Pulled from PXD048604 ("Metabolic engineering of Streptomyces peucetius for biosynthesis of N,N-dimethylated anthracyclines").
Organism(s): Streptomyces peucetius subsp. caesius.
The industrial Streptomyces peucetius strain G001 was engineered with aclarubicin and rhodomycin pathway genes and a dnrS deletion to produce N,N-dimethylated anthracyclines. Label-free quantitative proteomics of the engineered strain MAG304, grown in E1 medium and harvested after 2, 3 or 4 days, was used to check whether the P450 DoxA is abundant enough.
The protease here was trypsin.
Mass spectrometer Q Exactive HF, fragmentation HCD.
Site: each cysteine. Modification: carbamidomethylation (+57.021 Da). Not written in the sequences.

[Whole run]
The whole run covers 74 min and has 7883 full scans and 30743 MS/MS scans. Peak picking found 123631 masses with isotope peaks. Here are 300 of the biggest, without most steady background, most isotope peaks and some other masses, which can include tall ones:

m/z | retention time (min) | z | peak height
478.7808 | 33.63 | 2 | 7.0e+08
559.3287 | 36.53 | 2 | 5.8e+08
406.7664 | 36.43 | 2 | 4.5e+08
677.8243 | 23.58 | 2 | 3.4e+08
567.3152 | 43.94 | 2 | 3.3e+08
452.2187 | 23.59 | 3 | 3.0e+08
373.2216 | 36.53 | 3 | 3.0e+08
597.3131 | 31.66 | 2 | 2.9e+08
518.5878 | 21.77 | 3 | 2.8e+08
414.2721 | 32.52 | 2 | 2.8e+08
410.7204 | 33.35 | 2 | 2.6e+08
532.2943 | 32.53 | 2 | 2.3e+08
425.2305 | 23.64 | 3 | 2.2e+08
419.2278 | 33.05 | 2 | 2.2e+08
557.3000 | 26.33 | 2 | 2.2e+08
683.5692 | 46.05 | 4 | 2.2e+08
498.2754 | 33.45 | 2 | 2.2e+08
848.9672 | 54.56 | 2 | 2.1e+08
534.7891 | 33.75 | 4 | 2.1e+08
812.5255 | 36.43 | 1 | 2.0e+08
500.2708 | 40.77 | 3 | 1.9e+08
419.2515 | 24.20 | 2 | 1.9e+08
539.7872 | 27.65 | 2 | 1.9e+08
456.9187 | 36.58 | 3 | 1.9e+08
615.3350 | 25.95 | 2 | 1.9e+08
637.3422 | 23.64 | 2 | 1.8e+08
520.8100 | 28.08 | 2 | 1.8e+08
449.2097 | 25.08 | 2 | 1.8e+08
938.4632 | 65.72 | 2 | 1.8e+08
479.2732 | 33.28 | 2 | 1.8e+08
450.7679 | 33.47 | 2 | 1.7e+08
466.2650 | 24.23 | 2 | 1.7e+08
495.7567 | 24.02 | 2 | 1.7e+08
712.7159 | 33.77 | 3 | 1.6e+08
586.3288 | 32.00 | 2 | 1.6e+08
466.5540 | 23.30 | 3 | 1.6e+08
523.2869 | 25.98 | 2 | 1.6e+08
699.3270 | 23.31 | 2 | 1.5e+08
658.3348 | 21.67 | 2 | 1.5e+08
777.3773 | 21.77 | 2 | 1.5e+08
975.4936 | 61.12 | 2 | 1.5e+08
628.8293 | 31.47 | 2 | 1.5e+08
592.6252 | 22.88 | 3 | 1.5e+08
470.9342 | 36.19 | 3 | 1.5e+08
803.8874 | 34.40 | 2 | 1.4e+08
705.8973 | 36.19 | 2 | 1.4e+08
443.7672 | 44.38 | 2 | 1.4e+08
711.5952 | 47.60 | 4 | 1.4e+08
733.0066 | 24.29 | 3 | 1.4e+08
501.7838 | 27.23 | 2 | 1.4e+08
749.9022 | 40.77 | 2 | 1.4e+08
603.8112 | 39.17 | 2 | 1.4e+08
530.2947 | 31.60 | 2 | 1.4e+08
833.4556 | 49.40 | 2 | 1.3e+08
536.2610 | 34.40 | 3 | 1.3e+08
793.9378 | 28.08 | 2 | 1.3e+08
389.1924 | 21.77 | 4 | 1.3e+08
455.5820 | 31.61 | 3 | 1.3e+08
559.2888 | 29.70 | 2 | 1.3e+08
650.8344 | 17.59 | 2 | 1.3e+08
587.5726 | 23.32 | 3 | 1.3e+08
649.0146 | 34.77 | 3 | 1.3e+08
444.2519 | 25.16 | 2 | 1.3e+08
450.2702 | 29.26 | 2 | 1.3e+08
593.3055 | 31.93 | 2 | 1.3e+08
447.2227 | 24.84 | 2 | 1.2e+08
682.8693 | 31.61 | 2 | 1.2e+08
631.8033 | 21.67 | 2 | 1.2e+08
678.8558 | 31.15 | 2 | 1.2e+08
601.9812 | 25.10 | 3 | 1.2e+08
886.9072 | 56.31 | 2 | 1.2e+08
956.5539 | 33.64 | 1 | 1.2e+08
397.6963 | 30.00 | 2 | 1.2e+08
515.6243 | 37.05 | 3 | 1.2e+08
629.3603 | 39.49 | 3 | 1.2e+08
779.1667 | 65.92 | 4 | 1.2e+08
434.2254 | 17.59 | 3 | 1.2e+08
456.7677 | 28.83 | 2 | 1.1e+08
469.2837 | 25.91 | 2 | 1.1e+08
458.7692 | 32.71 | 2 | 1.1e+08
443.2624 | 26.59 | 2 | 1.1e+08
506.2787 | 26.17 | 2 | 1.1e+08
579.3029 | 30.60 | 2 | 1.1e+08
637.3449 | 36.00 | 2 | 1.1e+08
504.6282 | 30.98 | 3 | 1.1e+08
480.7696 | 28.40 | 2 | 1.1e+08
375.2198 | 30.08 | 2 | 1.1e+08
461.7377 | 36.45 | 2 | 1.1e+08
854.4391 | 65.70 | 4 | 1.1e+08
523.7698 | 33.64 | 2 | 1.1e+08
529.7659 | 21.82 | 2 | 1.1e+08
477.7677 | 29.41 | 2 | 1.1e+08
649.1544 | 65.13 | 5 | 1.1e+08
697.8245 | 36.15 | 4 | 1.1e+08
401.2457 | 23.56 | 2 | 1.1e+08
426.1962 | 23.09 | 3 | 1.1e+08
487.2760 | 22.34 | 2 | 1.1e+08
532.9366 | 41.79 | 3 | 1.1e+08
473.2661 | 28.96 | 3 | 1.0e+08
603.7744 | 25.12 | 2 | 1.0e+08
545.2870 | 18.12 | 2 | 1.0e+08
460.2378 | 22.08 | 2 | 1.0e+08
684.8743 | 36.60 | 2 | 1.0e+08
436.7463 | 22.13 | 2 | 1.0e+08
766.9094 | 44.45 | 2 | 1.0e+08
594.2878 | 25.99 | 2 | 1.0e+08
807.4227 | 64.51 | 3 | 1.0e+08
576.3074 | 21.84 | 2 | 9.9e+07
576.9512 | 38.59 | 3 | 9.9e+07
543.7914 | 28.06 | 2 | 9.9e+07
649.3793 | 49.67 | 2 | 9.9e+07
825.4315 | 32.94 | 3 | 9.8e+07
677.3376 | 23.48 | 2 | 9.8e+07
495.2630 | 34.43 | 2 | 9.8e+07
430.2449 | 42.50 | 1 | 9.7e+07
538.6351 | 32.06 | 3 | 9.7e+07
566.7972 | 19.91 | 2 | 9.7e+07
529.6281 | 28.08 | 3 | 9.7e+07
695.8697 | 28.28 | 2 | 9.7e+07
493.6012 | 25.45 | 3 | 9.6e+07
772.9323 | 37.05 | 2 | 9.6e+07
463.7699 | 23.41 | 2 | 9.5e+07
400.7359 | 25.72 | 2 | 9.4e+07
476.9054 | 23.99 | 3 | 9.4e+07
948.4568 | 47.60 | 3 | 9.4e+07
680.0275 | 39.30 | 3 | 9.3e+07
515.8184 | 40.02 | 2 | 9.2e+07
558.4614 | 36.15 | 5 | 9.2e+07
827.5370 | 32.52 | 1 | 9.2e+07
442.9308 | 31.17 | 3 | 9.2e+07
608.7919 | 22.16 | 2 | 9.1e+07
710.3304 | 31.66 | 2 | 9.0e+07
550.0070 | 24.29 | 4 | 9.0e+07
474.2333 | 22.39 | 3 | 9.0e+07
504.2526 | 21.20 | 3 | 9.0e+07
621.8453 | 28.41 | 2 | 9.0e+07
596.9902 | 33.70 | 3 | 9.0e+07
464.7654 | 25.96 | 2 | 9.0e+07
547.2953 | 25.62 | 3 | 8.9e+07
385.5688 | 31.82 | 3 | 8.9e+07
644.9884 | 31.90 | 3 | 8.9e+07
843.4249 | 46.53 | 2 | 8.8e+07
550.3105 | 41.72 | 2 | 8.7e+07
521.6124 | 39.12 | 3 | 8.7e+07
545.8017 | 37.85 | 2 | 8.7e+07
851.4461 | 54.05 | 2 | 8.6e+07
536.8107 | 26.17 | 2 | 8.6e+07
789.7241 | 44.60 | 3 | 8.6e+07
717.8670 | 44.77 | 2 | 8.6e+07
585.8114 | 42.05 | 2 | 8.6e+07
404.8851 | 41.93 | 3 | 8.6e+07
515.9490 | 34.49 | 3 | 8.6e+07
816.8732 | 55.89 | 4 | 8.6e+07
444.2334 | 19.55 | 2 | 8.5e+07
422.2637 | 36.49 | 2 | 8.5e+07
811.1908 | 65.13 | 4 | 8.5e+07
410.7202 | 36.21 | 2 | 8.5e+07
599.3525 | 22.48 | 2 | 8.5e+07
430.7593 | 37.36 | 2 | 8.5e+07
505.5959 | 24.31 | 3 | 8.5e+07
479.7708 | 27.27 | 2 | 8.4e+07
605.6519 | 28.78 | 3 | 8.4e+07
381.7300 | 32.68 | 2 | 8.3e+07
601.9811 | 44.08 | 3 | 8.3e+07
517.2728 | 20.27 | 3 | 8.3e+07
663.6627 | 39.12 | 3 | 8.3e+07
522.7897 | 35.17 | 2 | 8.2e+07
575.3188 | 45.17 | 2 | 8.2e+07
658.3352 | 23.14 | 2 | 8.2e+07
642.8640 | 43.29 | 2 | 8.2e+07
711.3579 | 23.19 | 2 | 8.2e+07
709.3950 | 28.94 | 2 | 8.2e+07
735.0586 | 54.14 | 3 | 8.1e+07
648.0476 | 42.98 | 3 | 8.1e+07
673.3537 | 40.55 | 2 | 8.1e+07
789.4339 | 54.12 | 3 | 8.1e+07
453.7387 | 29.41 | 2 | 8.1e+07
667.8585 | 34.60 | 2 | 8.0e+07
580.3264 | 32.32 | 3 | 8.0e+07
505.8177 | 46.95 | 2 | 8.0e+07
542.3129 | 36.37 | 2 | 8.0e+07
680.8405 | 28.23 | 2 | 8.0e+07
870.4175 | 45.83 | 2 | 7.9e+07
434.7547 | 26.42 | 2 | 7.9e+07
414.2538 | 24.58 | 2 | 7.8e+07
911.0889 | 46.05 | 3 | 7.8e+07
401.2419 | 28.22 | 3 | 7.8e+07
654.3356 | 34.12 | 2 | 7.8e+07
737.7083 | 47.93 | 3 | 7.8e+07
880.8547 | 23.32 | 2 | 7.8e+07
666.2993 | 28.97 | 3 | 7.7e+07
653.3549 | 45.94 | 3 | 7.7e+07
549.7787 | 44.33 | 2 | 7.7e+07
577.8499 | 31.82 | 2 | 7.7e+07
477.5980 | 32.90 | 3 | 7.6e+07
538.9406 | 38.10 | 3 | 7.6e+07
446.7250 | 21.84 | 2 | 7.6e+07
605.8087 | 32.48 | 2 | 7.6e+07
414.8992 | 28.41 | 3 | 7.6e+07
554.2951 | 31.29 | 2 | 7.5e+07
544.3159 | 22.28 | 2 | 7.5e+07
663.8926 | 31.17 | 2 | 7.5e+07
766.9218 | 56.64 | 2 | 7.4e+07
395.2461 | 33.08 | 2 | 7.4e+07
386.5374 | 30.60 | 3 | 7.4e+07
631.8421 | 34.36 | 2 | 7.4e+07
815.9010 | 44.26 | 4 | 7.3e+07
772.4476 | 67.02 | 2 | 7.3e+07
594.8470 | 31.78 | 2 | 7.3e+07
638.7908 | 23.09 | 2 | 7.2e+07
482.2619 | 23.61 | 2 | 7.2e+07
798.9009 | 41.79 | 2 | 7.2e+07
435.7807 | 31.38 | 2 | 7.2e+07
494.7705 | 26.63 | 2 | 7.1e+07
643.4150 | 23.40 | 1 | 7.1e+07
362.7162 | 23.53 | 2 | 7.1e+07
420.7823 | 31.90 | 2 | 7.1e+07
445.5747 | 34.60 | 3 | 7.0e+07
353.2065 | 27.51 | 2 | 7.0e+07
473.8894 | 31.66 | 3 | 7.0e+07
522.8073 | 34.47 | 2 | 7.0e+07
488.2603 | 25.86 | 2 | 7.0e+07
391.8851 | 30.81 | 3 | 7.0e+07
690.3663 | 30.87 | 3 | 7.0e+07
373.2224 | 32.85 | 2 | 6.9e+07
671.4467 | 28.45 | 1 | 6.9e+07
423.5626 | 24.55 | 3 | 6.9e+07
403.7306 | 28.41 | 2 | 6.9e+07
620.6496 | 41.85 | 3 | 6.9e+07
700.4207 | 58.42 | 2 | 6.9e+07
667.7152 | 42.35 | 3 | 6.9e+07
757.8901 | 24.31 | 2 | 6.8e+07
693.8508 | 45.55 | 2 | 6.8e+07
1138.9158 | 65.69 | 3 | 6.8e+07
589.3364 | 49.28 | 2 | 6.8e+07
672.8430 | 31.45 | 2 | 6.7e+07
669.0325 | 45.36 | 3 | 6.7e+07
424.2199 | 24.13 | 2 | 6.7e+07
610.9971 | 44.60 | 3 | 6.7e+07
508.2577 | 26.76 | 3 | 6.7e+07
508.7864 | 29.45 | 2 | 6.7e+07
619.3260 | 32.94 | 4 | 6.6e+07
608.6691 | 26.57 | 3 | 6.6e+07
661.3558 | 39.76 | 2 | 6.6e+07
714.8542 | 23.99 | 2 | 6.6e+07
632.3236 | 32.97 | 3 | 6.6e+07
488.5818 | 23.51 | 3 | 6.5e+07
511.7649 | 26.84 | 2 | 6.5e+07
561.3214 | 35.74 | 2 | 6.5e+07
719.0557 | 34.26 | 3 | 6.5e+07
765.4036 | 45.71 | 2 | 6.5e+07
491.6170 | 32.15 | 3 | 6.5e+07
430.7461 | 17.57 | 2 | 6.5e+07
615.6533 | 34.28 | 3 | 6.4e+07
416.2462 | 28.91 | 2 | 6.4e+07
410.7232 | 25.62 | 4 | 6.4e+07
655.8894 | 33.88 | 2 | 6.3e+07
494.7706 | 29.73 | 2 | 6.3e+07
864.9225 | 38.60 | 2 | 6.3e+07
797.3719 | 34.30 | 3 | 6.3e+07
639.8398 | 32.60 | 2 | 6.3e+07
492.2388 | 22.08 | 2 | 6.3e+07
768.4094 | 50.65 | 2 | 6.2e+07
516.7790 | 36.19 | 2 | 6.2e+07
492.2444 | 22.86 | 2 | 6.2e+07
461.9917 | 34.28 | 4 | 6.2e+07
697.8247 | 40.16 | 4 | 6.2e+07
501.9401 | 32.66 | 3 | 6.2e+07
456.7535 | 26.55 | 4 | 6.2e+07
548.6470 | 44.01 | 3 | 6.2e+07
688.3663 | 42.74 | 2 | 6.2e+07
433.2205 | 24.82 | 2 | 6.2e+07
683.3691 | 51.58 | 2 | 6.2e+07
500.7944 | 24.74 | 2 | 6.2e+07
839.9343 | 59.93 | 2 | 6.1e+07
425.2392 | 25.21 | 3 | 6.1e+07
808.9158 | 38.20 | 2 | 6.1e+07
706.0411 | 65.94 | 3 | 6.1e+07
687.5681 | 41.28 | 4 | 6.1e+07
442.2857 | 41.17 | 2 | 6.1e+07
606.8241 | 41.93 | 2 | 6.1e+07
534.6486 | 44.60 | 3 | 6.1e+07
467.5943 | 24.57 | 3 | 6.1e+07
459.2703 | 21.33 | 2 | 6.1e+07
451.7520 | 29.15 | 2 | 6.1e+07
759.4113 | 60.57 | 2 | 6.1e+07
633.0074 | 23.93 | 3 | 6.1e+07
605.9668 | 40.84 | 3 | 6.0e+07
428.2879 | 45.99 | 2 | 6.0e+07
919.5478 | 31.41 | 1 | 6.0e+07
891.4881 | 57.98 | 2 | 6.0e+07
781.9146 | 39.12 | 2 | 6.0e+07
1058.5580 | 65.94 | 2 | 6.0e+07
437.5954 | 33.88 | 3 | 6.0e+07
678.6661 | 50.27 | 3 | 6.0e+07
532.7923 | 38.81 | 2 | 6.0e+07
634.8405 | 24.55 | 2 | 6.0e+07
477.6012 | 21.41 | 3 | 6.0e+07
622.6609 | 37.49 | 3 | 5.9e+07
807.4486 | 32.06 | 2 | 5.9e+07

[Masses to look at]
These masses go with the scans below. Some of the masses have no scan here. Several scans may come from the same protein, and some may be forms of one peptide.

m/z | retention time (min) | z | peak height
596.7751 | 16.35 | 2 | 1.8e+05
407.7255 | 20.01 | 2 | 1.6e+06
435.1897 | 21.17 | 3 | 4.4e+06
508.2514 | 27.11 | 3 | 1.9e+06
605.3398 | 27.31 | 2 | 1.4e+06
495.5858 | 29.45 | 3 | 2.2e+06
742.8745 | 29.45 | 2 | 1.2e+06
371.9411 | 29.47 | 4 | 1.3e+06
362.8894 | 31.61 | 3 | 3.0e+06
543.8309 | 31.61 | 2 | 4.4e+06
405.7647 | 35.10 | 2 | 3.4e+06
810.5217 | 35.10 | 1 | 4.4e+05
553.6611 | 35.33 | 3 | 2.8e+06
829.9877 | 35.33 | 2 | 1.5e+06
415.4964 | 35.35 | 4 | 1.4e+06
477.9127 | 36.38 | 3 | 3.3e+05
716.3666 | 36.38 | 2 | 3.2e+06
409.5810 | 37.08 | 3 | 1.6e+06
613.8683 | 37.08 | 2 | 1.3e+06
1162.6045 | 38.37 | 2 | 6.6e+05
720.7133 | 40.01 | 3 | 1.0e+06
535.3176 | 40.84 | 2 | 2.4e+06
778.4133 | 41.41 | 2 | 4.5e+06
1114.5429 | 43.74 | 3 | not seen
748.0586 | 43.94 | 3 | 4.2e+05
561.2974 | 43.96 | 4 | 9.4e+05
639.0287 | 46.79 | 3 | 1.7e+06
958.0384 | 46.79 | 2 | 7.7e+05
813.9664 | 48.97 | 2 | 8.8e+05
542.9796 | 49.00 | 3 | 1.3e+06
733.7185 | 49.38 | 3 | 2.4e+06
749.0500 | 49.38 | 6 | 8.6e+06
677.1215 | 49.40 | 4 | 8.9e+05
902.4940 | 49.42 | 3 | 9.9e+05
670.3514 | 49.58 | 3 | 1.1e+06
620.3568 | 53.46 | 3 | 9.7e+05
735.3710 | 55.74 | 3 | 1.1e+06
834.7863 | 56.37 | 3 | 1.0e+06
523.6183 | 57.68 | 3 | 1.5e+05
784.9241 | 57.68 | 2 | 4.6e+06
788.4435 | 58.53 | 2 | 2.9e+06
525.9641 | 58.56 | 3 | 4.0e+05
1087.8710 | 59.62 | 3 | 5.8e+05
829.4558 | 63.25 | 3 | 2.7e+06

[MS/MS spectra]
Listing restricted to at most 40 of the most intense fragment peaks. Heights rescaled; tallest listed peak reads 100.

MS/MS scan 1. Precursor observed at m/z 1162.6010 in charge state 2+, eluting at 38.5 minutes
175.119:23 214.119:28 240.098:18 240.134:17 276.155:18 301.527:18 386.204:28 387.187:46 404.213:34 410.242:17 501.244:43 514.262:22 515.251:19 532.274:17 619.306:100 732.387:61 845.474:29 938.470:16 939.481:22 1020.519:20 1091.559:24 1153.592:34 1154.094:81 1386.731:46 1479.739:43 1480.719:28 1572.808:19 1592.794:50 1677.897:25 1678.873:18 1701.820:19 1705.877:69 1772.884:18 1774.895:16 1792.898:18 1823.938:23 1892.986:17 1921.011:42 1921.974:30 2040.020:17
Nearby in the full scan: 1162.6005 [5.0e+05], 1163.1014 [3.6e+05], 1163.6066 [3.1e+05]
Candidate: AAAAGPLAEADRQQEILSQQEK, high, 99%
Fragment matches:
y5 619.31
precursor-NH3²⁺ 1154.09
b17 1705.88
y6 732.39
b16 1592.79
y3-NH3 387.19
y11 1386.73
b15 1479.74
b19 1921.01
precursor-H2O²⁺ 1153.59
y3 404.21
y7 845.47
b3 214.12
y3-H2O 386.20
a17 1677.90
y20²⁺ 1091.56
y4-H2O 514.26
y18²⁺ 1020.52
y14 1701.82
y4-NH3 515.25
y13 1572.81
y15 1772.88
b18 1792.90
y2 276.16
y4 532.27
a19 1892.99
y18 2040.02
b11 938.47
b18-H2O 1774.90

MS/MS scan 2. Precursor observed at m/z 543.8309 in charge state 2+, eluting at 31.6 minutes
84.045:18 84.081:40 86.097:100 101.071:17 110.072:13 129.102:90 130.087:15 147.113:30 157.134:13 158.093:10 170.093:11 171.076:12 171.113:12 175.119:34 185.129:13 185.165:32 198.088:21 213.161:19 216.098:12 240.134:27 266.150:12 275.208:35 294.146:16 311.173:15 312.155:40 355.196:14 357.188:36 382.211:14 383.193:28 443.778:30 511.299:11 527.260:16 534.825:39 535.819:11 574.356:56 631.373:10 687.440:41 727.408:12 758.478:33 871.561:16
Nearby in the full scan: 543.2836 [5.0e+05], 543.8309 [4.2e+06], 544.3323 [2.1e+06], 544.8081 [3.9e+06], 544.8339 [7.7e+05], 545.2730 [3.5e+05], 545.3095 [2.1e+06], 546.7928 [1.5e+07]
Candidate: QSLALGLEKK, high, 99%
Fragment matches:
L/I immonium 86.10
y1-H2O 129.10
y5 574.36
y6 687.44
K-NH3 immonium 84.08
b3-NH3 312.16
precursor-H2O²⁺ 534.83
y2 275.21
y7 758.48
y1 147.11
b4-NH3 383.19
b2-H2O 198.09
E-H2O immonium 84.05
a1 101.07
y8 871.56
y1-NH3 130.09
b3-H2O 311.17
b4-H2O 382.21
internal LA-CO 157.13
internal LA 185.13
internal LG 171.11
b2 216.10

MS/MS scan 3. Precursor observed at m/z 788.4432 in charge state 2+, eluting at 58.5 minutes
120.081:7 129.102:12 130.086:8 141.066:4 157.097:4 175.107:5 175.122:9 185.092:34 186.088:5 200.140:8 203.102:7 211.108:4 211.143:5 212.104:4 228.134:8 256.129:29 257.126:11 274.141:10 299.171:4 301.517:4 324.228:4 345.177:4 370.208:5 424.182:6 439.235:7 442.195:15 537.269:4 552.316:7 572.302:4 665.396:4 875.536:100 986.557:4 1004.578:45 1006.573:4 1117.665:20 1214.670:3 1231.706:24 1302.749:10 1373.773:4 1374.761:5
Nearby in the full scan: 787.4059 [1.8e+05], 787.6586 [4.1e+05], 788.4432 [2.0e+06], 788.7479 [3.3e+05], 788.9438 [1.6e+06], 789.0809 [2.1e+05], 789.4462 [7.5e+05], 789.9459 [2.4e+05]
Candidate: TTAANLEPLLLTYR, high, 99%
Source protein: DUF1015 domain-containing protein (OGH68_07740, A0ABY6I6K4)
Fragment matches:
y7 875.54
y8 1004.58
b2-H2O 185.09
b3-H2O 256.13
y10 1231.71
y9 1117.67
b5-NH3 442.20
internal AAN 257.13
y11 1302.75
b3 274.14
y1 175.12
internal NL-CO 200.14
internal NL 228.13
y4 552.32
y3 439.24
b2 203.10
internal AN 186.09
a2 175.11
internal PL 211.14
internal AANL 370.21
y12 1373.77
b10-H2O 1006.57
internal PLL 324.23
y8-H2O 986.56
y5 665.40
internal ANL 299.17
b6 572.30
b4 345.18
y10-NH3 1214.67

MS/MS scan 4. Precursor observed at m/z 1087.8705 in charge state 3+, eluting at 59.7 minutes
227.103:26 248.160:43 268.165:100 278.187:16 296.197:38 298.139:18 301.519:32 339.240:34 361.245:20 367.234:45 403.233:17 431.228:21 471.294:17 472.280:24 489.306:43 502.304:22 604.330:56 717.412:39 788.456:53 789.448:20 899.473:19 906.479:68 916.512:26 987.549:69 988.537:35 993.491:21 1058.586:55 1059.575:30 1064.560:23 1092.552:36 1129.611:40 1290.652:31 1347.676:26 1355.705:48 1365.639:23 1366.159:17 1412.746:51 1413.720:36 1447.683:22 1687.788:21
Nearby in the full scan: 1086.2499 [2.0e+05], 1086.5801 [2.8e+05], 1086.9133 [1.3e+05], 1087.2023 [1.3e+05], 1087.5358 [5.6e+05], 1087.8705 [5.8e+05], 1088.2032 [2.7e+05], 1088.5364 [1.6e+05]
Candidate: VPVAYGYRWPTGPENCGPEAAAQAIDQITK via the M+2 peak, fairly high, 85%; alternatively VPVAYGYRWPTGPEN[+0.9840]CGPEAAAQAIDQITK via the M+1 peak, very low, 10%
The extra dalton could be deamidation or an isotope peak.
Source protein: (S)-3-amino-2-methylpropionate transaminase (gabT, A0ABY6ICI4)
Fragment matches (best match):
internal PVA 268.17
y9 987.55
b8 906.48
y5 604.33
y10 1058.59
y7 788.46
y14 1412.75
y13 1355.71
b4 367.23
y4 489.31
y2 248.16
y11 1129.61
y6 717.41
b3 296.20
b9 1092.55
a4 339.24
b11 1290.65
y8 916.51
internal PE 227.10
b12 1347.68
y4-NH3 472.28
a9 1064.56
y25²⁺ 1365.64
internal PVAY 431.23
y3 361.25
y8-NH3 899.47
internal PEA 298.14
y4-H2O 471.29
b3-H2O 278.19

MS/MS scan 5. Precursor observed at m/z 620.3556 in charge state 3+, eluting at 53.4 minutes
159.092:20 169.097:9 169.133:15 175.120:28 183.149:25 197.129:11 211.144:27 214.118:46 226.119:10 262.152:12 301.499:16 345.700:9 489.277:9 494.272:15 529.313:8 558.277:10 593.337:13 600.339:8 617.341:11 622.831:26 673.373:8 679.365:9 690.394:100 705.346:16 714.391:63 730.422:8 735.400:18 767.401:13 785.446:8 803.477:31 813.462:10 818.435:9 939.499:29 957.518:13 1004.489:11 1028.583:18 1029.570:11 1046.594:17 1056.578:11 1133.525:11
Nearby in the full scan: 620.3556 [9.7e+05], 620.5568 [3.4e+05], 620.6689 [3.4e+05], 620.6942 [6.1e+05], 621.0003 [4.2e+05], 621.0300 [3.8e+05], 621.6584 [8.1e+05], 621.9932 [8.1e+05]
Candidate: RTATVAGGVGSVLPVFTAR, high, 99%
Source protein: (S)-3-amino-2-methylpropionate transaminase (gabT, A0ABY6ICI4)
Fragment matches:
y6 690.39
b8 714.39
internal GGV 214.12
y7 803.48
b11-H2O 939.50
y1 175.12
internal LP 211.14
internal LP-CO 183.15
y10-H2O 1028.58
y10 1046.59
internal PV-CO 169.13
y4 494.27
b11 957.52
y5 593.34
internal PV 197.13
b12 1056.58
y10-NH3 1029.57
b9 813.46
y6²⁺ 345.70
b5 529.31
y6-NH3 673.37
b6 600.34

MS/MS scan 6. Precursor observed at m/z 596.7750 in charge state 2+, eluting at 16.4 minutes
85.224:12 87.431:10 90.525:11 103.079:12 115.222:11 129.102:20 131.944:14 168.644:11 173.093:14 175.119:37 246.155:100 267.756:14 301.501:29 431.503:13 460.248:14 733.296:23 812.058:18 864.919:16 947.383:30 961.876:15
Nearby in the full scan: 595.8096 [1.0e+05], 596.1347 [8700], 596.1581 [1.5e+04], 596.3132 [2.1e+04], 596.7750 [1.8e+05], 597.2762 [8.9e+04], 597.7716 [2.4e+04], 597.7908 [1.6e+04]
Candidate: MNRTDDVDAR, medium, 75%
Source protein: Phosphopantetheine-binding protein (OGH68_34515, A0ABY6IK46), if the peptide is right
Fragment matches:
y2 246.16
y1 175.12
b8 947.38
b6 733.30
y4 460.25

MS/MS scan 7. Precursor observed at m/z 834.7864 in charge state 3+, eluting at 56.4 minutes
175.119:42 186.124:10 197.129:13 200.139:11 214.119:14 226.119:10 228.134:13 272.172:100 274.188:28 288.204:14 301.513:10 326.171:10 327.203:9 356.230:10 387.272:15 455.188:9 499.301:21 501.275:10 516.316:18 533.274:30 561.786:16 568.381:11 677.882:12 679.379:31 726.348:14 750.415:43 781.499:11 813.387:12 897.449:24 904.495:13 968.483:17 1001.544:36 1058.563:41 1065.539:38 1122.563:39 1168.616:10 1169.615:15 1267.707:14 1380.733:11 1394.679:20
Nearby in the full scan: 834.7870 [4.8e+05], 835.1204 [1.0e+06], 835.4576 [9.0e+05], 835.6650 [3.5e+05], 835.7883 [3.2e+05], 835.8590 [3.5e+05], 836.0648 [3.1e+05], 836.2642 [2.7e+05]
Candidate: IKNIVNVGIGGSDLGPAM[+15.9949]AYEVLR, high, 99%
Fragment matches:
y6 750.42
y1 175.12
y10-CH4SO 1058.56
y10 1122.56
y9 1065.54
y9-CH4SO 1001.54
y5 679.38
y9²⁺ 533.27
y7 897.45
y4 516.32
y8 968.48
y10²⁺ 561.79
y3 387.27
y2 288.20
internal VN 214.12
b13 1267.71
internal NI 228.13
y8-CH4SO 904.50
b5 568.38
b7 781.50
internal NI-CO 200.14
internal GPA 226.12
internal VN-CO 186.12
b3 356.23
y9-CH4SO²⁺ 501.28
internal NIV 327.20

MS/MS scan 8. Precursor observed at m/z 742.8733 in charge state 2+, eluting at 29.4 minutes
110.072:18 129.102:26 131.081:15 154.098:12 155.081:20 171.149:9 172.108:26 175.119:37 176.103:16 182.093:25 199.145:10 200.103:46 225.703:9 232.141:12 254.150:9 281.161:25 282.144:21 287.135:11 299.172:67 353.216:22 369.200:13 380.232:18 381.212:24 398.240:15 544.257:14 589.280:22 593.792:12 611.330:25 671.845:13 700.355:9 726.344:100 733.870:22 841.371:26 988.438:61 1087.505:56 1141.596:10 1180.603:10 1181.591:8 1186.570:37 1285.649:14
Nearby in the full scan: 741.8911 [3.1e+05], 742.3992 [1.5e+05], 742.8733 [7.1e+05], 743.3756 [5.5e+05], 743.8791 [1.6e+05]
Candidate: QAVVVFDHGYHGR, high, 99%
Source protein: (S)-3-amino-2-methylpropionate transaminase (gabT, A0ABY6ICI4)
Fragment matches:
y6 726.34
b3 299.17
y8 988.44
y9 1087.51
b2 200.10
y10 1186.57
y1 175.12
a2 172.11
y7 841.37
b3-H2O 281.16
b2-H2O 182.09
b4-NH3 381.21
precursor-H2O²⁺ 733.87
y5 589.28
b3-NH3 282.14
H immonium 110.07
b4-H2O 380.23
b4 398.24
y11 1285.65
y9²⁺ 544.26
y3 369.20
y2 232.14
y10²⁺ 593.79
internal VV 199.15
internal VV-CO 171.15

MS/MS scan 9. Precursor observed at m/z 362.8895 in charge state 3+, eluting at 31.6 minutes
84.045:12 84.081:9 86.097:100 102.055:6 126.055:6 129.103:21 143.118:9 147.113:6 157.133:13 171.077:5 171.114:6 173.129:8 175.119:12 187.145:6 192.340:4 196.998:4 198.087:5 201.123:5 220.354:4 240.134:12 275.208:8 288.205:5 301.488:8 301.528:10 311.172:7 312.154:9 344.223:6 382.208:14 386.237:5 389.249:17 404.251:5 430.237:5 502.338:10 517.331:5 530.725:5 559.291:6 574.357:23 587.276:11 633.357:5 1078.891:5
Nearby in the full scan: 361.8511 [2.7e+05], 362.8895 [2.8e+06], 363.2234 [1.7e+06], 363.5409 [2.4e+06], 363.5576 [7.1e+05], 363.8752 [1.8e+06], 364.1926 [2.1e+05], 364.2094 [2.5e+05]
Same neutral mass as scan 2, at another charge and at about the same time. Shared peaks include scan 2's y1, y2 and y5.
Candidate: QSLALGLEKK, high, 99%
Fragment matches:
L/I immonium 86.10
y5 574.36
y1-H2O 129.10
b4-H2O 382.21
E-H2O immonium 84.05
b3-NH3 312.15
K-NH3 immonium 84.08
internal LG-CO 143.12
internal SL-CO 173.13
y2 275.21
b3-H2O 311.17
E immonium 102.06
y1 147.11
internal LG 171.11
y6²⁺ 344.22
y3 404.25
internal SL 201.12
y3-H2O 386.24
b2-H2O 198.09
y4 517.33

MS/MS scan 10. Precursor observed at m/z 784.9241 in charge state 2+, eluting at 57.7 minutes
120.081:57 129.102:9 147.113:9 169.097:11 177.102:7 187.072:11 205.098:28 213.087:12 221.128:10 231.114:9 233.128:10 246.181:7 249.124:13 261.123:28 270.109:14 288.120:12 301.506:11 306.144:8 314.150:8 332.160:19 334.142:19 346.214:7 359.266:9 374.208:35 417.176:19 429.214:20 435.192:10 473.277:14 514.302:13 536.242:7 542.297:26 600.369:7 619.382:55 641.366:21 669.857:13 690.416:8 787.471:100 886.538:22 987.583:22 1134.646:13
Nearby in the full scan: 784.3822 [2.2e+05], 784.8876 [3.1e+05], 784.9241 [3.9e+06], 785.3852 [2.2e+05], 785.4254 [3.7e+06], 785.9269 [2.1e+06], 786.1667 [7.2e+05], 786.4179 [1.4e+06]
Candidate: FGETFTVPAPYIVK, high, 99%
Fragment matches:
y7 787.47
F immonium 120.08
y5 619.38
internal PYI 374.21
internal PY 261.12
b2 205.10
internal PAPYI 542.30
y9 987.58
y8 886.54
internal PAPYIV 641.37
internal PAPY 429.21
internal APY 332.16
b4-H2O 417.18
b3 334.14
internal PYIV 473.28
internal GET-H2O 270.11
y10 1134.65
internal TF 249.12
internal GET 288.12
internal GE 187.07
internal PA 169.10
b4 435.19
internal PY-CO 233.13
internal TF-CO 221.13
y1-H2O 129.10
internal TF-H2O 231.11
y1 147.11
y3 359.27
y6 690.42
a3 306.14
y2 246.18
a2 177.10

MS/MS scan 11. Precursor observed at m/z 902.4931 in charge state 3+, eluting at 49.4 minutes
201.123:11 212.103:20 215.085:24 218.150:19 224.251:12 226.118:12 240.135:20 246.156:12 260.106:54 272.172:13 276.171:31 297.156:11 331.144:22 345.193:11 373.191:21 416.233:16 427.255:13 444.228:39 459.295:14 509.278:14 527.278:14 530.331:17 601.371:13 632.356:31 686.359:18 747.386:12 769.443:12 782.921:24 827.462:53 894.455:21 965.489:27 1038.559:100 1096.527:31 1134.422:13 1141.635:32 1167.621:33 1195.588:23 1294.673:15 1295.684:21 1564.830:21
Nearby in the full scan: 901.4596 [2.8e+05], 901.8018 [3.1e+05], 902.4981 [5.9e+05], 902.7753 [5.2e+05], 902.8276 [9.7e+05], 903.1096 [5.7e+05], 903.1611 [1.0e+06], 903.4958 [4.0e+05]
Candidate: GAMIAIELVKDPATKEPNPEAAGALAK, high, 99%
Source protein: (S)-3-amino-2-methylpropionate transaminase (gabT, A0ABY6ICI4)
Fragment matches:
y11 1038.56
b3 260.11
y9 827.46
b5 444.23
b11 1141.64
y16²⁺ 782.92
y16 1564.83
b4 373.19
internal PN 212.10
y2 218.15
b7 686.36
y6 530.33
a5 416.23
y5 459.30
internal IAIE 427.26
y7 601.37
a4 345.19
y2-NH3 201.12

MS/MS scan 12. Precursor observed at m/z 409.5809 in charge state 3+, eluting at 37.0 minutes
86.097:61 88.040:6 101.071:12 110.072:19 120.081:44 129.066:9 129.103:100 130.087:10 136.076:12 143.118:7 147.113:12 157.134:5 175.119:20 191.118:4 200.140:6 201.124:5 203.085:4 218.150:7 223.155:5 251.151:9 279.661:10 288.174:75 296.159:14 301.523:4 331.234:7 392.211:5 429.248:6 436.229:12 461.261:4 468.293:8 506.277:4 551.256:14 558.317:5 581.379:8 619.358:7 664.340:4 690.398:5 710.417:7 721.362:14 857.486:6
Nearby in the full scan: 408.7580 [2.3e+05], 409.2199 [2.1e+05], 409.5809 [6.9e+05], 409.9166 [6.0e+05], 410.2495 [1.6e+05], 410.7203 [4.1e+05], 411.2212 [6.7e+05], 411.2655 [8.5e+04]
Candidate: LKGAFELHLAK, high, 99%
Fragment matches:
y1-H2O 129.10
L/I immonium 86.10
F immonium 120.08
H immonium 110.07
y1 147.11
y1-NH3 130.09
y5 581.38
y4 468.29
y3 331.23
y2 218.15
y6 710.42
y2-H2O 200.14
y7²⁺ 429.25
y7 857.49
y2-NH3 201.12

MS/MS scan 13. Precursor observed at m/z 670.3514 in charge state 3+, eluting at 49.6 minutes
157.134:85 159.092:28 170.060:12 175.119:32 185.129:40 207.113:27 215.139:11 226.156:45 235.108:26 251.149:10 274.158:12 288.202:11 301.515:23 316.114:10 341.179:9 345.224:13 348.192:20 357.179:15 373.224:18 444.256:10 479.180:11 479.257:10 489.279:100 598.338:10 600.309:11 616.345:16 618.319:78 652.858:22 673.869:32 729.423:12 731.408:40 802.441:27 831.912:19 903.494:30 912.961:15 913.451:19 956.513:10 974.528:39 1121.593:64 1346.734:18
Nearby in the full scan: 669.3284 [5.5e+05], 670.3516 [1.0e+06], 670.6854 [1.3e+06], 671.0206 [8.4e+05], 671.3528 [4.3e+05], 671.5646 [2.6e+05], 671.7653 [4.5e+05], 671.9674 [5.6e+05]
Candidate: ALYAEDPKFATALEGSGLR, high, 99%
Source protein: DUF3040 domain-containing protein (OGH68_09160, A0ABY6I3S6)
Fragment matches:
y5 489.28
a2 157.13
y6 618.32
y11 1121.59
internal PK 226.16
y7 731.41
b2 185.13
y10 974.53
y13²⁺ 673.87
y1 175.12
y9 903.49
y8 802.44
internal YA-CO 207.11
internal YA 235.11
b3 348.19
y13 1346.73
internal PKF 373.22
y12-H2O²⁺ 616.35
y17²⁺ 912.96
y3 345.22
internal YAED 479.18
y2 288.20
y6-H2O 600.31
y10-H2O 956.51
y10-NH3²⁺ 479.26
internal AED 316.11
internal DPK 341.18

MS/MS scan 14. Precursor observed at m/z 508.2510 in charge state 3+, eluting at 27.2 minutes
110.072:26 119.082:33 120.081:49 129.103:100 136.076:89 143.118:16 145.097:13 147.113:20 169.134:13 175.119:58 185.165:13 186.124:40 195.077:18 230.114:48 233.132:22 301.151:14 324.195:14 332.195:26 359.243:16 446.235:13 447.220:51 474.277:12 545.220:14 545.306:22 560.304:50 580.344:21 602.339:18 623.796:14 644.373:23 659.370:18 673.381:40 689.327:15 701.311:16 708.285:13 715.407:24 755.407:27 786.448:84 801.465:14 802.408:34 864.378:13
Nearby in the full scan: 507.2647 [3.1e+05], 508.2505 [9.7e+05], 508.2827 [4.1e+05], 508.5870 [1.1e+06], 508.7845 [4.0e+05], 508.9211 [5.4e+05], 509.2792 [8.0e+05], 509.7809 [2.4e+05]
Candidate: no confident match

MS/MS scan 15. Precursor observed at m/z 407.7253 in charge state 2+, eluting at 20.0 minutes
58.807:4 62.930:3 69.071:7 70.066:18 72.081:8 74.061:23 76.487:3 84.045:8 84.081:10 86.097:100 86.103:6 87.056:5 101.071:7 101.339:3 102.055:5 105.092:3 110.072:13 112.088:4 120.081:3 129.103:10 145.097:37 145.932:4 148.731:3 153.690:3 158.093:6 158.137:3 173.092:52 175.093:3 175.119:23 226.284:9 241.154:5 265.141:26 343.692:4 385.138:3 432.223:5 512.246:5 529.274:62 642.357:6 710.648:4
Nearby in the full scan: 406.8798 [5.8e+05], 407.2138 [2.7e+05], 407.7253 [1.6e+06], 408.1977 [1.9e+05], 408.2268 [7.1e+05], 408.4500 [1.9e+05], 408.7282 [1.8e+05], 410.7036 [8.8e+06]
Candidate: TAIPQER, fairly high, 95%
Source protein: (S)-3-amino-2-methylpropionate transaminase (gabT, A0ABY6ICI4)
Fragment matches:
L/I immonium 86.10
y4 529.27
b2 173.09
a2 145.10
y4²⁺ 265.14
y1 175.12
a1 74.06
P immonium 70.07
E-H2O immonium 84.05
Q immonium 101.07
y1-NH3 158.09
y5 642.36
E immonium 102.06
y4-NH3 512.25
y3 432.22
R-NH3 immonium 112.09

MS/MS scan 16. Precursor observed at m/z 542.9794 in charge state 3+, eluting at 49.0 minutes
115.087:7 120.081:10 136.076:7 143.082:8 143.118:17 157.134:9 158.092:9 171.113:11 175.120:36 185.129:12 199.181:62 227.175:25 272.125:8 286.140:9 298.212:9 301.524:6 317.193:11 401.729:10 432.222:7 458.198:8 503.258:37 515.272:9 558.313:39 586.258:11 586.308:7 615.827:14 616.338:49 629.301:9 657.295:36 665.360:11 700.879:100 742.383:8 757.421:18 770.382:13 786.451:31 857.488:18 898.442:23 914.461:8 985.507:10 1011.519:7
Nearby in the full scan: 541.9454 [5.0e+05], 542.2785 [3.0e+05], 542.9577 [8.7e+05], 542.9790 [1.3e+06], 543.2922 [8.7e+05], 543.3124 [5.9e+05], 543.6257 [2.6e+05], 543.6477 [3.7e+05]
Candidate: IIAVDLAESRLEAAR, high, 99%
Fragment matches:
y13²⁺ 700.88
a2 199.18
y10²⁺ 558.31
y1 175.12
b2 227.18
y14²⁺ 757.42
internal AV-CO 143.12
y11²⁺ 615.83
internal IA 185.13
y12²⁺ 665.36
internal AV 171.11
y3 317.19
y7²⁺ 401.73
y9-NH3 985.51
internal AVD 286.14
y1-NH3 158.09
b3 298.21
internal IA-CO 157.13
internal EAA 272.13
internal AA 143.08
y8-NH3 914.46
internal AA-CO 115.09

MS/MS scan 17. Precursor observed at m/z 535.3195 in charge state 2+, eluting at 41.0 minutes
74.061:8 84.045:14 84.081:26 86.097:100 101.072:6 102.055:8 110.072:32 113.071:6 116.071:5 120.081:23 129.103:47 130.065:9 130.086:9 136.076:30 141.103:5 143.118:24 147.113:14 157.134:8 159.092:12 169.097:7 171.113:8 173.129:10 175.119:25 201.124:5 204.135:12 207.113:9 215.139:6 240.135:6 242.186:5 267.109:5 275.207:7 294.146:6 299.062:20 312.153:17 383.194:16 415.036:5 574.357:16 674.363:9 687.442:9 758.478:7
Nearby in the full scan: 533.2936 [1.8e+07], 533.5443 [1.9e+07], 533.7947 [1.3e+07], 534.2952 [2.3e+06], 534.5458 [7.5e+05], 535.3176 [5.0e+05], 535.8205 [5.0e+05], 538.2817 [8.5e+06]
Against scan 9, the neutral mass is about 17.02 Da lighter. Recurring here: scan 9's y1, y2 and y5.
Candidate: [-17.0265]-QSLALGLEKK, high, 99%
Fragment matches:
L/I immonium 86.10
y1-H2O 129.10
K-NH3 immonium 84.08
b3 312.15
b4 383.19
y5 574.36
y1 147.11
a1 84.05
y6 687.44
y1-NH3 130.09
E immonium 102.06
y2 275.21
y7 758.48
b3-H2O 294.15
Q immonium 101.07

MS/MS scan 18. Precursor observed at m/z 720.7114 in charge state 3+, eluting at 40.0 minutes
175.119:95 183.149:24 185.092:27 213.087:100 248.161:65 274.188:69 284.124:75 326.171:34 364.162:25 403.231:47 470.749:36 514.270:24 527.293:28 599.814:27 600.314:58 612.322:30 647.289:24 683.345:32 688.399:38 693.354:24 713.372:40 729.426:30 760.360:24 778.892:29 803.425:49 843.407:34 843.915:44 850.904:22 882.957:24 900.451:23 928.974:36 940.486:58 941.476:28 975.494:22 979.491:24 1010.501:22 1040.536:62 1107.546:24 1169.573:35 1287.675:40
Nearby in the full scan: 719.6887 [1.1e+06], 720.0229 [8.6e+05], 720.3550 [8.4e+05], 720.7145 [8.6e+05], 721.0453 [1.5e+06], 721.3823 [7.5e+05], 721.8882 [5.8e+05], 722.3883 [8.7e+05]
Candidate: IPDAPEHIAYIHDAQAAVTK, fairly high, 90%
Source protein: DUF1015 domain-containing protein (OGH68_07740, A0ABY6I6K4)
Fragment matches:
internal PDA 284.12
y2 248.16
y11-NH3²⁺ 600.31
y9 940.49
y8 803.43
y12 1287.68
y7 688.40
y9²⁺ 470.75
b3 326.17
y17³⁺ 612.32
y10²⁺ 527.29
y11-H2O²⁺ 599.81
internal PEH 364.16
b7 760.36
b10 1107.55
a2 183.15
y18²⁺ 975.49

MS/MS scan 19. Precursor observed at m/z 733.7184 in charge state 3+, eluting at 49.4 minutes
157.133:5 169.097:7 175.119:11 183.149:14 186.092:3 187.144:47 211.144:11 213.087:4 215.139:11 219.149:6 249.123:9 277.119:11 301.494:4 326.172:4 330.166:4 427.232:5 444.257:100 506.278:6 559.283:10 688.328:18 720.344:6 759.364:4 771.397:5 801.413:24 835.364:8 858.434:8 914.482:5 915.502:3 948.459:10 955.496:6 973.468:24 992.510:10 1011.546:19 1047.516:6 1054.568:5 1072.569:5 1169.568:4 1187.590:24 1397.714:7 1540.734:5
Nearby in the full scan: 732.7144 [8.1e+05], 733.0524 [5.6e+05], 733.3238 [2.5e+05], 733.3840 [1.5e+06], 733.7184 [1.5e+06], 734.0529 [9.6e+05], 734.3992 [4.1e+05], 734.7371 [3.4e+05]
Candidate: TLDSSARLEVDPLIEDPATR via the M+1 peak, high, 99%
Fragment matches:
y4 444.26
a2 187.14
b11 1187.59
y7 801.41
y9 1011.55
y6 688.33
internal PL-CO 183.15
b2 215.14
internal PL 211.14
y1 175.12
y5 559.28
y18²⁺ 992.51
internal PA 169.10
y9²⁺ 506.28
b10 1072.57
y4-NH3 427.23
internal DP 213.09
internal DPL 326.17
b3 330.17

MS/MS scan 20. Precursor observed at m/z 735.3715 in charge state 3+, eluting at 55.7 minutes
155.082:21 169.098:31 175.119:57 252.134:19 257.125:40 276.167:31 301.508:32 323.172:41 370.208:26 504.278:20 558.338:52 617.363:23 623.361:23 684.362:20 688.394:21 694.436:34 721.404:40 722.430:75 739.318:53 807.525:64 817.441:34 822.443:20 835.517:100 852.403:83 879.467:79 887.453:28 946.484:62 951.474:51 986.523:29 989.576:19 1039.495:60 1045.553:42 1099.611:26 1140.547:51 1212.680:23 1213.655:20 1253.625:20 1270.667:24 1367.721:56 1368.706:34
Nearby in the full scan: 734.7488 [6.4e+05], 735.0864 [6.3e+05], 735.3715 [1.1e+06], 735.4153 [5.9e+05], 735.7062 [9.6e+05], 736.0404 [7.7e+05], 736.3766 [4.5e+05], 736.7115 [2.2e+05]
Candidate: ACHAEGLLVLTCGTYGNVLR, high, 99%
Source protein: (S)-3-amino-2-methylpropionate transaminase (gabT, A0ABY6ICI4)
Fragment matches:
b8 852.40
y8 879.47
y9 1039.50
y1 175.12
b7 739.32
y5 558.34
y10 1140.55
b9 951.47
y6 721.40
y7 822.44
y11 1253.63
Likely co-fragmented peptide: QRIPAGVLPGPAVEEALVETR, 3+, precursor 734.75. Ions: y2 276.17, y4 504.28, y5 617.36, b6 623.36, b7 722.43, y7 817.44, b8 835.52, y8 946.48, y9 1045.55, y12 1270.67, y13 1367.72

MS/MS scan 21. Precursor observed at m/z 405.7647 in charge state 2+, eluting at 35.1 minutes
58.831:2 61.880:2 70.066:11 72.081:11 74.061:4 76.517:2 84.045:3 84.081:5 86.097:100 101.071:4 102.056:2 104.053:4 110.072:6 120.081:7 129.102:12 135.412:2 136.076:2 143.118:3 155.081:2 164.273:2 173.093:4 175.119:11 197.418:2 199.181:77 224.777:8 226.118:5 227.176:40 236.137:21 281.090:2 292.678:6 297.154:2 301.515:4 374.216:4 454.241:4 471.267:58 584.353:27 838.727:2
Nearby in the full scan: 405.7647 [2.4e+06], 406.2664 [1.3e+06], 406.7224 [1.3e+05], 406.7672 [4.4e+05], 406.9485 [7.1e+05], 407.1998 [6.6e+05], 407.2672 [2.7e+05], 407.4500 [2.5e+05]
Candidate: LILPQAR, fairly high, 90%
Source protein: DUF1015 domain-containing protein (OGH68_07740, A0ABY6I6K4)
Fragment matches:
L/I immonium 86.10
a2 199.18
y4 471.27
b2 227.18
y5 584.35
y4²⁺ 236.14
P immonium 70.07
y1 175.12
y5²⁺ 292.68
internal PQ 226.12
y3 374.22
Q immonium 101.07
y4-NH3 454.24
Q-NH3 immonium 84.05
internal PQA 297.15

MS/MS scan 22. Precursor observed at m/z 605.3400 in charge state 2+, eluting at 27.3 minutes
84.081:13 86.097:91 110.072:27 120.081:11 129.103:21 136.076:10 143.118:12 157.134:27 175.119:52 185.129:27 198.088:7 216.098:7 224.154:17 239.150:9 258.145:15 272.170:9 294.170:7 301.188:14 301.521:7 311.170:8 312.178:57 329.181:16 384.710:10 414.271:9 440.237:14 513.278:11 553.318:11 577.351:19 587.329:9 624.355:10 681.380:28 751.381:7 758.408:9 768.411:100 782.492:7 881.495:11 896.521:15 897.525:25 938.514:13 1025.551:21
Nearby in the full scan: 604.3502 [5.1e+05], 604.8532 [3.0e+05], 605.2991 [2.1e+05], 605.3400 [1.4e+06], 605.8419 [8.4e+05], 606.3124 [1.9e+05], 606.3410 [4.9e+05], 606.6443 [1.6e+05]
Candidate: LAESLREVHR, low, 60%
Source protein: Uncharacterized protein (OGH68_12540, A0ABY6I5W0), if the peptide is right
Fragment matches:
L/I immonium 86.10
y2 312.18
y1 175.12
b2 185.13
a2 157.13
H immonium 110.07
y8 1025.55
y8²⁺ 513.28
y2-H2O 294.17

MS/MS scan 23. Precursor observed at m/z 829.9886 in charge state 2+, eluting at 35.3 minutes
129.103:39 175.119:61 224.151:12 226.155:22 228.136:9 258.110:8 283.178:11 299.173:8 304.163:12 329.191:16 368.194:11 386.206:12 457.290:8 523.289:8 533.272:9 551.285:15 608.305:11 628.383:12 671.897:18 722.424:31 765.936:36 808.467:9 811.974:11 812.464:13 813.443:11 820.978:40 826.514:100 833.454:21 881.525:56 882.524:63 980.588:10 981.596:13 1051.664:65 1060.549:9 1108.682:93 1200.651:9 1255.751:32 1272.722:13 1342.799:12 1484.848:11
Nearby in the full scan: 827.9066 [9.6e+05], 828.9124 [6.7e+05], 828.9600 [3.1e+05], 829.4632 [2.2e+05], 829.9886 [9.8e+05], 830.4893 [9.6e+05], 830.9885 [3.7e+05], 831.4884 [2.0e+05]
Candidate: KSTSFGPKPATGLVLR, high, 99%
Source protein: DUF1015 domain-containing protein (OGH68_07740, A0ABY6I6K4)
Fragment matches:
y8 826.51
y11 1108.68
y10 1051.66
y1 175.12
precursor-H2O²⁺ 820.98
y15²⁺ 765.94
y12 1255.75
y14²⁺ 722.42
internal PK 226.16
b8 833.45
y13²⁺ 671.90
b5 551.29
y12²⁺ 628.38
y13 1342.80
b4-H2O 386.21
b6 608.31
b15 1484.85
internal GPK 283.18
b5-H2O 533.27
a5 523.29
b3-H2O 299.17
Likely co-fragmented peptide: VGGATYQVPVEVKPGR, 2+, precursor 828.96. Ions: y3 329.19, y4 457.29, y8 881.53, y9 980.59

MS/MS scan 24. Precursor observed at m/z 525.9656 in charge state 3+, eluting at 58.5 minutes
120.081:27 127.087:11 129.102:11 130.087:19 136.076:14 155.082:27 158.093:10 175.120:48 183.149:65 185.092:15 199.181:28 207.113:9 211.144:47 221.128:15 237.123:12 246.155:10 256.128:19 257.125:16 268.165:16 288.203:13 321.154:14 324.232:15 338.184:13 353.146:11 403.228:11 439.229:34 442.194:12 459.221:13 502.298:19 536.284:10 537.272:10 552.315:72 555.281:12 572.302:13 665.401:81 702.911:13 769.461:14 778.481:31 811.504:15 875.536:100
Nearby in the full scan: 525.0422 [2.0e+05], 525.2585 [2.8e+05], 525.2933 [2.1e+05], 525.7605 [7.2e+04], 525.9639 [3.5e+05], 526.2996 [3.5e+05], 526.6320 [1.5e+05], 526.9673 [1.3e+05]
The same neutral mass as scan 3, in a different charge state and at about the same time. Shared peaks include scan 3's b6, y1, y3, y4, y5 and y7.
Candidate: TTAANLEPLLLTYR, high, 99%
Source protein: DUF1015 domain-containing protein (OGH68_07740, A0ABY6I6K4)
Fragment matches:
y7 875.54
y5 665.40
y4 552.32
internal PL-CO 183.15
y1 175.12
internal PL 211.14
y3 439.23
y6 778.48
b3-H2O 256.13
internal AAN 257.13
b2-H2O 185.09
internal PLL 324.23
Y immonium 136.08
y2-NH3 321.15
y2 338.18
b5 459.22
b6 572.30
b6-NH3 555.28
b5-NH3 442.19
y1-NH3 158.09

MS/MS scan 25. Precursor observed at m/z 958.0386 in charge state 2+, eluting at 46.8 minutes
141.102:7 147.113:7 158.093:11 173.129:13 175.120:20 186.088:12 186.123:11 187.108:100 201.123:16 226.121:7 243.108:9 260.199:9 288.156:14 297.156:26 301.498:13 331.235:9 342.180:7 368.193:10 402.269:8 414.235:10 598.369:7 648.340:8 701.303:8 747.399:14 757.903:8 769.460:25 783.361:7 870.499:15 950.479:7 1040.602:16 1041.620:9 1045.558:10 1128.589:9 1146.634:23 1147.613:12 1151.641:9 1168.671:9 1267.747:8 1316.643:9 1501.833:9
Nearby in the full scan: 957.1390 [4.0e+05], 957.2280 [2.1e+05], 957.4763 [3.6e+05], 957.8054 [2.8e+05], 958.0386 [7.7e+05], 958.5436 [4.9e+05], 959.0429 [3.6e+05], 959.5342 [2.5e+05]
Candidate: KGEVSFVQGLTPAQAAALK, high, 99%
Fragment matches:
internal VS 187.11
b3-H2O 297.16
y8 769.46
b11 1146.63
y11 1040.60
y9 870.50
b7 747.40
internal QG 186.09
b2 186.12
internal QG-CO 158.09
b4 414.24
b10 1045.56
internal PAQA 368.19
y15 1501.83
y12-NH3 1151.64
y2 260.20
y3 331.24
y12 1168.67
b11-H2O 1128.59
y13 1267.75
b6 648.34
y4 402.27
internal AQAA 342.18
y1 147.11

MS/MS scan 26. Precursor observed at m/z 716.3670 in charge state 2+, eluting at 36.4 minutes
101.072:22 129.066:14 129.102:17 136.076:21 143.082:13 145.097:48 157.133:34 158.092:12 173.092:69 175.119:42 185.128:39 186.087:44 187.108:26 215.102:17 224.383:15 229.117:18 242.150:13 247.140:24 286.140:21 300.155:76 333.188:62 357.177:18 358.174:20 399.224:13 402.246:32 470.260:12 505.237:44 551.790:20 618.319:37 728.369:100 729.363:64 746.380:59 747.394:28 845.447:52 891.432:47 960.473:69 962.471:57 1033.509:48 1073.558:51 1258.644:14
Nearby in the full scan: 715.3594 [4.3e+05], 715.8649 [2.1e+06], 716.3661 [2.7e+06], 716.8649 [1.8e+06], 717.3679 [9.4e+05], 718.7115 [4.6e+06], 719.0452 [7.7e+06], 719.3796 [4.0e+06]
Candidate: ALDVAAYPNDVQR, high, 99%
Fragment matches:
y6 728.37
b3 300.16
y8 962.47
y9 1033.51
y7 891.43
y1 175.12
b2 185.13
a2 157.13
y3 402.25
Q immonium 101.07
Y immonium 136.08
internal DVA 286.14
internal DVAA 357.18
b4 399.22
internal VAA 242.15
b5 470.26
y1-NH3 158.09

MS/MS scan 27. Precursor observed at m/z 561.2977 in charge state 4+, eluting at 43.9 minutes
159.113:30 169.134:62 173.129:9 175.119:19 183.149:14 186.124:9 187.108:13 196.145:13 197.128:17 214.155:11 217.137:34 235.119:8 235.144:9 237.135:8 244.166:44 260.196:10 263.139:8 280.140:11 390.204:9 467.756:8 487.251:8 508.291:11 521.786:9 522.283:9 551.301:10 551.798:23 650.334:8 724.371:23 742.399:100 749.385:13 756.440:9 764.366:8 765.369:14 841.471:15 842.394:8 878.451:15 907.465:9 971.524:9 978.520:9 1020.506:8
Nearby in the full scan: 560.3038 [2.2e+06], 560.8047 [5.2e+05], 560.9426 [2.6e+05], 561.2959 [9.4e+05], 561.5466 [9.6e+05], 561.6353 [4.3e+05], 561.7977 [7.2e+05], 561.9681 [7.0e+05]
Candidate: LMEAGHDVLGVAAHVPHYVAR, fairly high, 90%
Fragment matches:
y6 742.40
a2 217.14
y1 175.12
y7 841.47
y4 508.29
internal AAH 280.14
y8 978.52

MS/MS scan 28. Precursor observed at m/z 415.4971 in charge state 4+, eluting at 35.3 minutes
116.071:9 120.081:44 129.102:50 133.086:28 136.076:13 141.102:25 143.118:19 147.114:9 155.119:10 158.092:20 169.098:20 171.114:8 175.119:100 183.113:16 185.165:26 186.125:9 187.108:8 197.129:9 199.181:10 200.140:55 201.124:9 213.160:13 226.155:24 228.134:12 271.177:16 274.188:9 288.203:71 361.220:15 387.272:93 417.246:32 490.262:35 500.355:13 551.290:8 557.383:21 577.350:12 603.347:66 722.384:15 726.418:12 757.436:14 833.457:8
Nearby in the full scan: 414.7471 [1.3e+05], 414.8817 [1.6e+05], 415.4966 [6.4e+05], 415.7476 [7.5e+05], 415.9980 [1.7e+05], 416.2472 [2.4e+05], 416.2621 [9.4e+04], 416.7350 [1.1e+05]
Same neutral mass as scan 23, at another charge and at about the same time. Recurring here: that scan's b5, b8 and y1.
Candidate: KSTSFGPKPATGLVLR, fairly high, 90%
Source protein: DUF1015 domain-containing protein (OGH68_07740, A0ABY6I6K4)
Fragment matches:
y1 175.12
y3 387.27
y2 288.20
F immonium 120.08
internal LV-CO 185.17
internal PA-CO 141.10
internal PK 226.16
y5 557.38
y1-NH3 158.09
internal PA 169.10
internal GL-CO 143.12
y2-NH3 271.18
y15-NH3²⁺ 757.44
y4 500.36
internal LV 213.16
internal GL 171.11
b8 833.46
b5 551.29

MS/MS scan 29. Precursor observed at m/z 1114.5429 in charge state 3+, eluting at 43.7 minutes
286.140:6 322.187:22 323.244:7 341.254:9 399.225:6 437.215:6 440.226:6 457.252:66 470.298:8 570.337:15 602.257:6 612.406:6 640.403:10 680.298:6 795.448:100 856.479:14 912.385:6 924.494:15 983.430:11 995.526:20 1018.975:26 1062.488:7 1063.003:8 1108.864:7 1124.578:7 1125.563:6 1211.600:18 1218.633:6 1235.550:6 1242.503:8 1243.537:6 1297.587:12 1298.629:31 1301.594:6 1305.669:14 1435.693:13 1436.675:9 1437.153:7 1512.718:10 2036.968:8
Candidate: KIVEGLTDQSFSPGFGNEHSSEAEPGALPQGR, fairly high, 90%
Fragment matches:
y8 795.45
y4 457.25
y13 1298.63
y20²⁺ 1018.98
y10 995.53
y12 1211.60
y5 570.34
y9 924.49
b12 1305.67
b8 856.48
y14 1435.69
b6 640.40
b3 341.25
b4 470.30
y11 1124.58
precursor-NH3³⁺ 1108.86
b3-H2O 323.24
y21²⁺ 1062.49
a6 612.41
y4-NH3 440.23
internal IVEG 399.23
b11 1218.63
internal PGFGNE 602.26
internal VEG 286.14

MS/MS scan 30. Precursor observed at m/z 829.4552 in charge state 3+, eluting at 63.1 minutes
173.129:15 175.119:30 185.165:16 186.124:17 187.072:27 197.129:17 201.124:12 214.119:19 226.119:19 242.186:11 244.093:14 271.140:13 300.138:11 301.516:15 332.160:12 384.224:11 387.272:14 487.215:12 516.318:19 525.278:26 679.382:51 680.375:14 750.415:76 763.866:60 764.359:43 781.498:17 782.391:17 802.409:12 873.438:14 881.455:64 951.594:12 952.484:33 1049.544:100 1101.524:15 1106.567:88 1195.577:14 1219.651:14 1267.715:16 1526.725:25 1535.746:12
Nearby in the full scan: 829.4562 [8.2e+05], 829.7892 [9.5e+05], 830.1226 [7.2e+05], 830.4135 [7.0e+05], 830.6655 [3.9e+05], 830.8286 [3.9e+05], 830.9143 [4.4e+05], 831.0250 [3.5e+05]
Relative to scan 7, the neutral mass is about 15.99 Da lighter. The peaks in common include scan 7's b7, b13, y1, y3, y4, y5 and y6. Shifted by that mass, divided by the ion's charge: scan 7's y7 to 881.46, y8 to 952.48, y9 to 1049.54, y9²⁺ to 525.28, y10 to 1106.57.
Candidate: IKNIVNVGIGGSDLGPAMAYEVLR, high, 99%
Fragment matches:
y9 1049.54
y10 1106.57
y6 750.42
y7 881.46
y5 679.38
y8 952.48
y1 175.12
y9²⁺ 525.28
y4 516.32
internal GPA 226.12
internal VN 214.12
internal VN-CO 186.12
b7 781.50
b13 1267.72
y3 387.27
y11 1219.65
internal NVG 271.14
b9 951.59
y15 1535.75
internal NVGI 384.22
b2 242.19
internal PAM 300.14

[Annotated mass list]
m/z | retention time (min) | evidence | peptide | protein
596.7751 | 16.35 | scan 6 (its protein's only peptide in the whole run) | MNRTDDVDAR (uncertain) | Phosphopantetheine-binding protein (A0ABY6IK46), if the peptide is right (rests on one peptide)
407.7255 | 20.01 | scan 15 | TAIPQER | gabT
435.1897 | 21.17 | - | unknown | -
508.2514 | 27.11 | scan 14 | unknown | -
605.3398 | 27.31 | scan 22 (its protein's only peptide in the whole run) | LAESLREVHR (uncertain) | Uncharacterized protein (A0ABY6I5W0), if the peptide is right (rests on one peptide)
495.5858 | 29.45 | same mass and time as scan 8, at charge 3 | QAVVVFDHGYHGR | gabT
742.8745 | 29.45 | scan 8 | QAVVVFDHGYHGR | gabT
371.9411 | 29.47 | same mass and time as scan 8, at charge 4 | QAVVVFDHGYHGR | gabT
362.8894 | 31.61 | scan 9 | QSLALGLEKK | -
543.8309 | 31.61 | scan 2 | QSLALGLEKK | -
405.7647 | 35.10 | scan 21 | LILPQAR | DUF1015 domain-containing protein (A0ABY6I6K4)
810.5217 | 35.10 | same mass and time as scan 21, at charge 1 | LILPQAR | DUF1015 domain-containing protein (A0ABY6I6K4)
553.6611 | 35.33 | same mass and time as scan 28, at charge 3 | KSTSFGPKPATGLVLR | DUF1015 domain-containing protein (A0ABY6I6K4)
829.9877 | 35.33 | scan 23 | KSTSFGPKPATGLVLR | DUF1015 domain-containing protein (A0ABY6I6K4)
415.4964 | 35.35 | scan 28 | KSTSFGPKPATGLVLR | DUF1015 domain-containing protein (A0ABY6I6K4)
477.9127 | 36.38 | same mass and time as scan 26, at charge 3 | ALDVAAYPNDVQR | -
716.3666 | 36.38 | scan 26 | ALDVAAYPNDVQR | -
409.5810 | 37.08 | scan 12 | LKGAFELHLAK | -
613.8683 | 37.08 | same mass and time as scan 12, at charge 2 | LKGAFELHLAK | -
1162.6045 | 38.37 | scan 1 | AAAAGPLAEADRQQEILSQQEK | -
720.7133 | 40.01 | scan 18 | IPDAPEHIAYIHDAQAAVTK | DUF1015 domain-containing protein (A0ABY6I6K4)
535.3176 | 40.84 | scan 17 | [-17.0265]-QSLALGLEKK | -
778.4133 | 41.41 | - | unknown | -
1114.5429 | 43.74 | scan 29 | KIVEGLTDQSFSPGFGNEHSSEAEPGALPQGR | -
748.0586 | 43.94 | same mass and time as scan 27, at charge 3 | LMEAGHDVLGVAAHVPHYVAR | -
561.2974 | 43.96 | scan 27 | LMEAGHDVLGVAAHVPHYVAR | -
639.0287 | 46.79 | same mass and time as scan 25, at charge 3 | KGEVSFVQGLTPAQAAALK | -
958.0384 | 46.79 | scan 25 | KGEVSFVQGLTPAQAAALK | -
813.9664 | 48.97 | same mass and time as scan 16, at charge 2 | IIAVDLAESRLEAAR | -
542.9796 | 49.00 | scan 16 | IIAVDLAESRLEAAR | -
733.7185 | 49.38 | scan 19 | TLDSSARLEVDPLIEDPATR via the M+1 peak | -
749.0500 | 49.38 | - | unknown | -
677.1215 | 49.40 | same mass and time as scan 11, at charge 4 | GAMIAIELVKDPATKEPNPEAAGALAK | gabT
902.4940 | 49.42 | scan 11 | GAMIAIELVKDPATKEPNPEAAGALAK | gabT
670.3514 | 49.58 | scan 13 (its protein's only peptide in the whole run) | ALYAEDPKFATALEGSGLR | DUF3040 domain-containing protein (A0ABY6I3S6) (rests on one peptide)
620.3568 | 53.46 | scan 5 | RTATVAGGVGSVLPVFTAR | gabT
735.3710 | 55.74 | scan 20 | ACHAEGLLVLTCGTYGNVLR | gabT
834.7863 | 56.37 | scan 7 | IKNIVNVGIGGSDLGPAM[+15.9949]AYEVLR | -
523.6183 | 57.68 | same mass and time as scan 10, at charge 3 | FGETFTVPAPYIVK | -
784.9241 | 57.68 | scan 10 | FGETFTVPAPYIVK | -
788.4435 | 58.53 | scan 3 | TTAANLEPLLLTYR | DUF1015 domain-containing protein (A0ABY6I6K4)
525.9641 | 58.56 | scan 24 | TTAANLEPLLLTYR | DUF1015 domain-containing protein (A0ABY6I6K4)
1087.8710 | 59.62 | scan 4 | VPVAYGYRWPTGPENCGPEAAAQAIDQITK via the M+2 peak | gabT
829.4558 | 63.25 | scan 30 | IKNIVNVGIGGSDLGPAMAYEVLR | -

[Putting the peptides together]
- Scans 3, 18, 21, 23, 24 and 28: 4 peptides of DUF1015 domain-containing protein (OGH68_07740, A0ABY6I6K4). These scans cover residues 61-67, 146-159, 355-374 and 406-421 of its 426 residues.
- Scans 4, 5, 8, 11, 15 and 20: 6 peptides of (S)-3-amino-2-methylpropionate transaminase (gabT, A0ABY6ICI4). These scans cover residues 2-8, 26-44, 144-156, 184-213 and 372-418 of its 444 residues.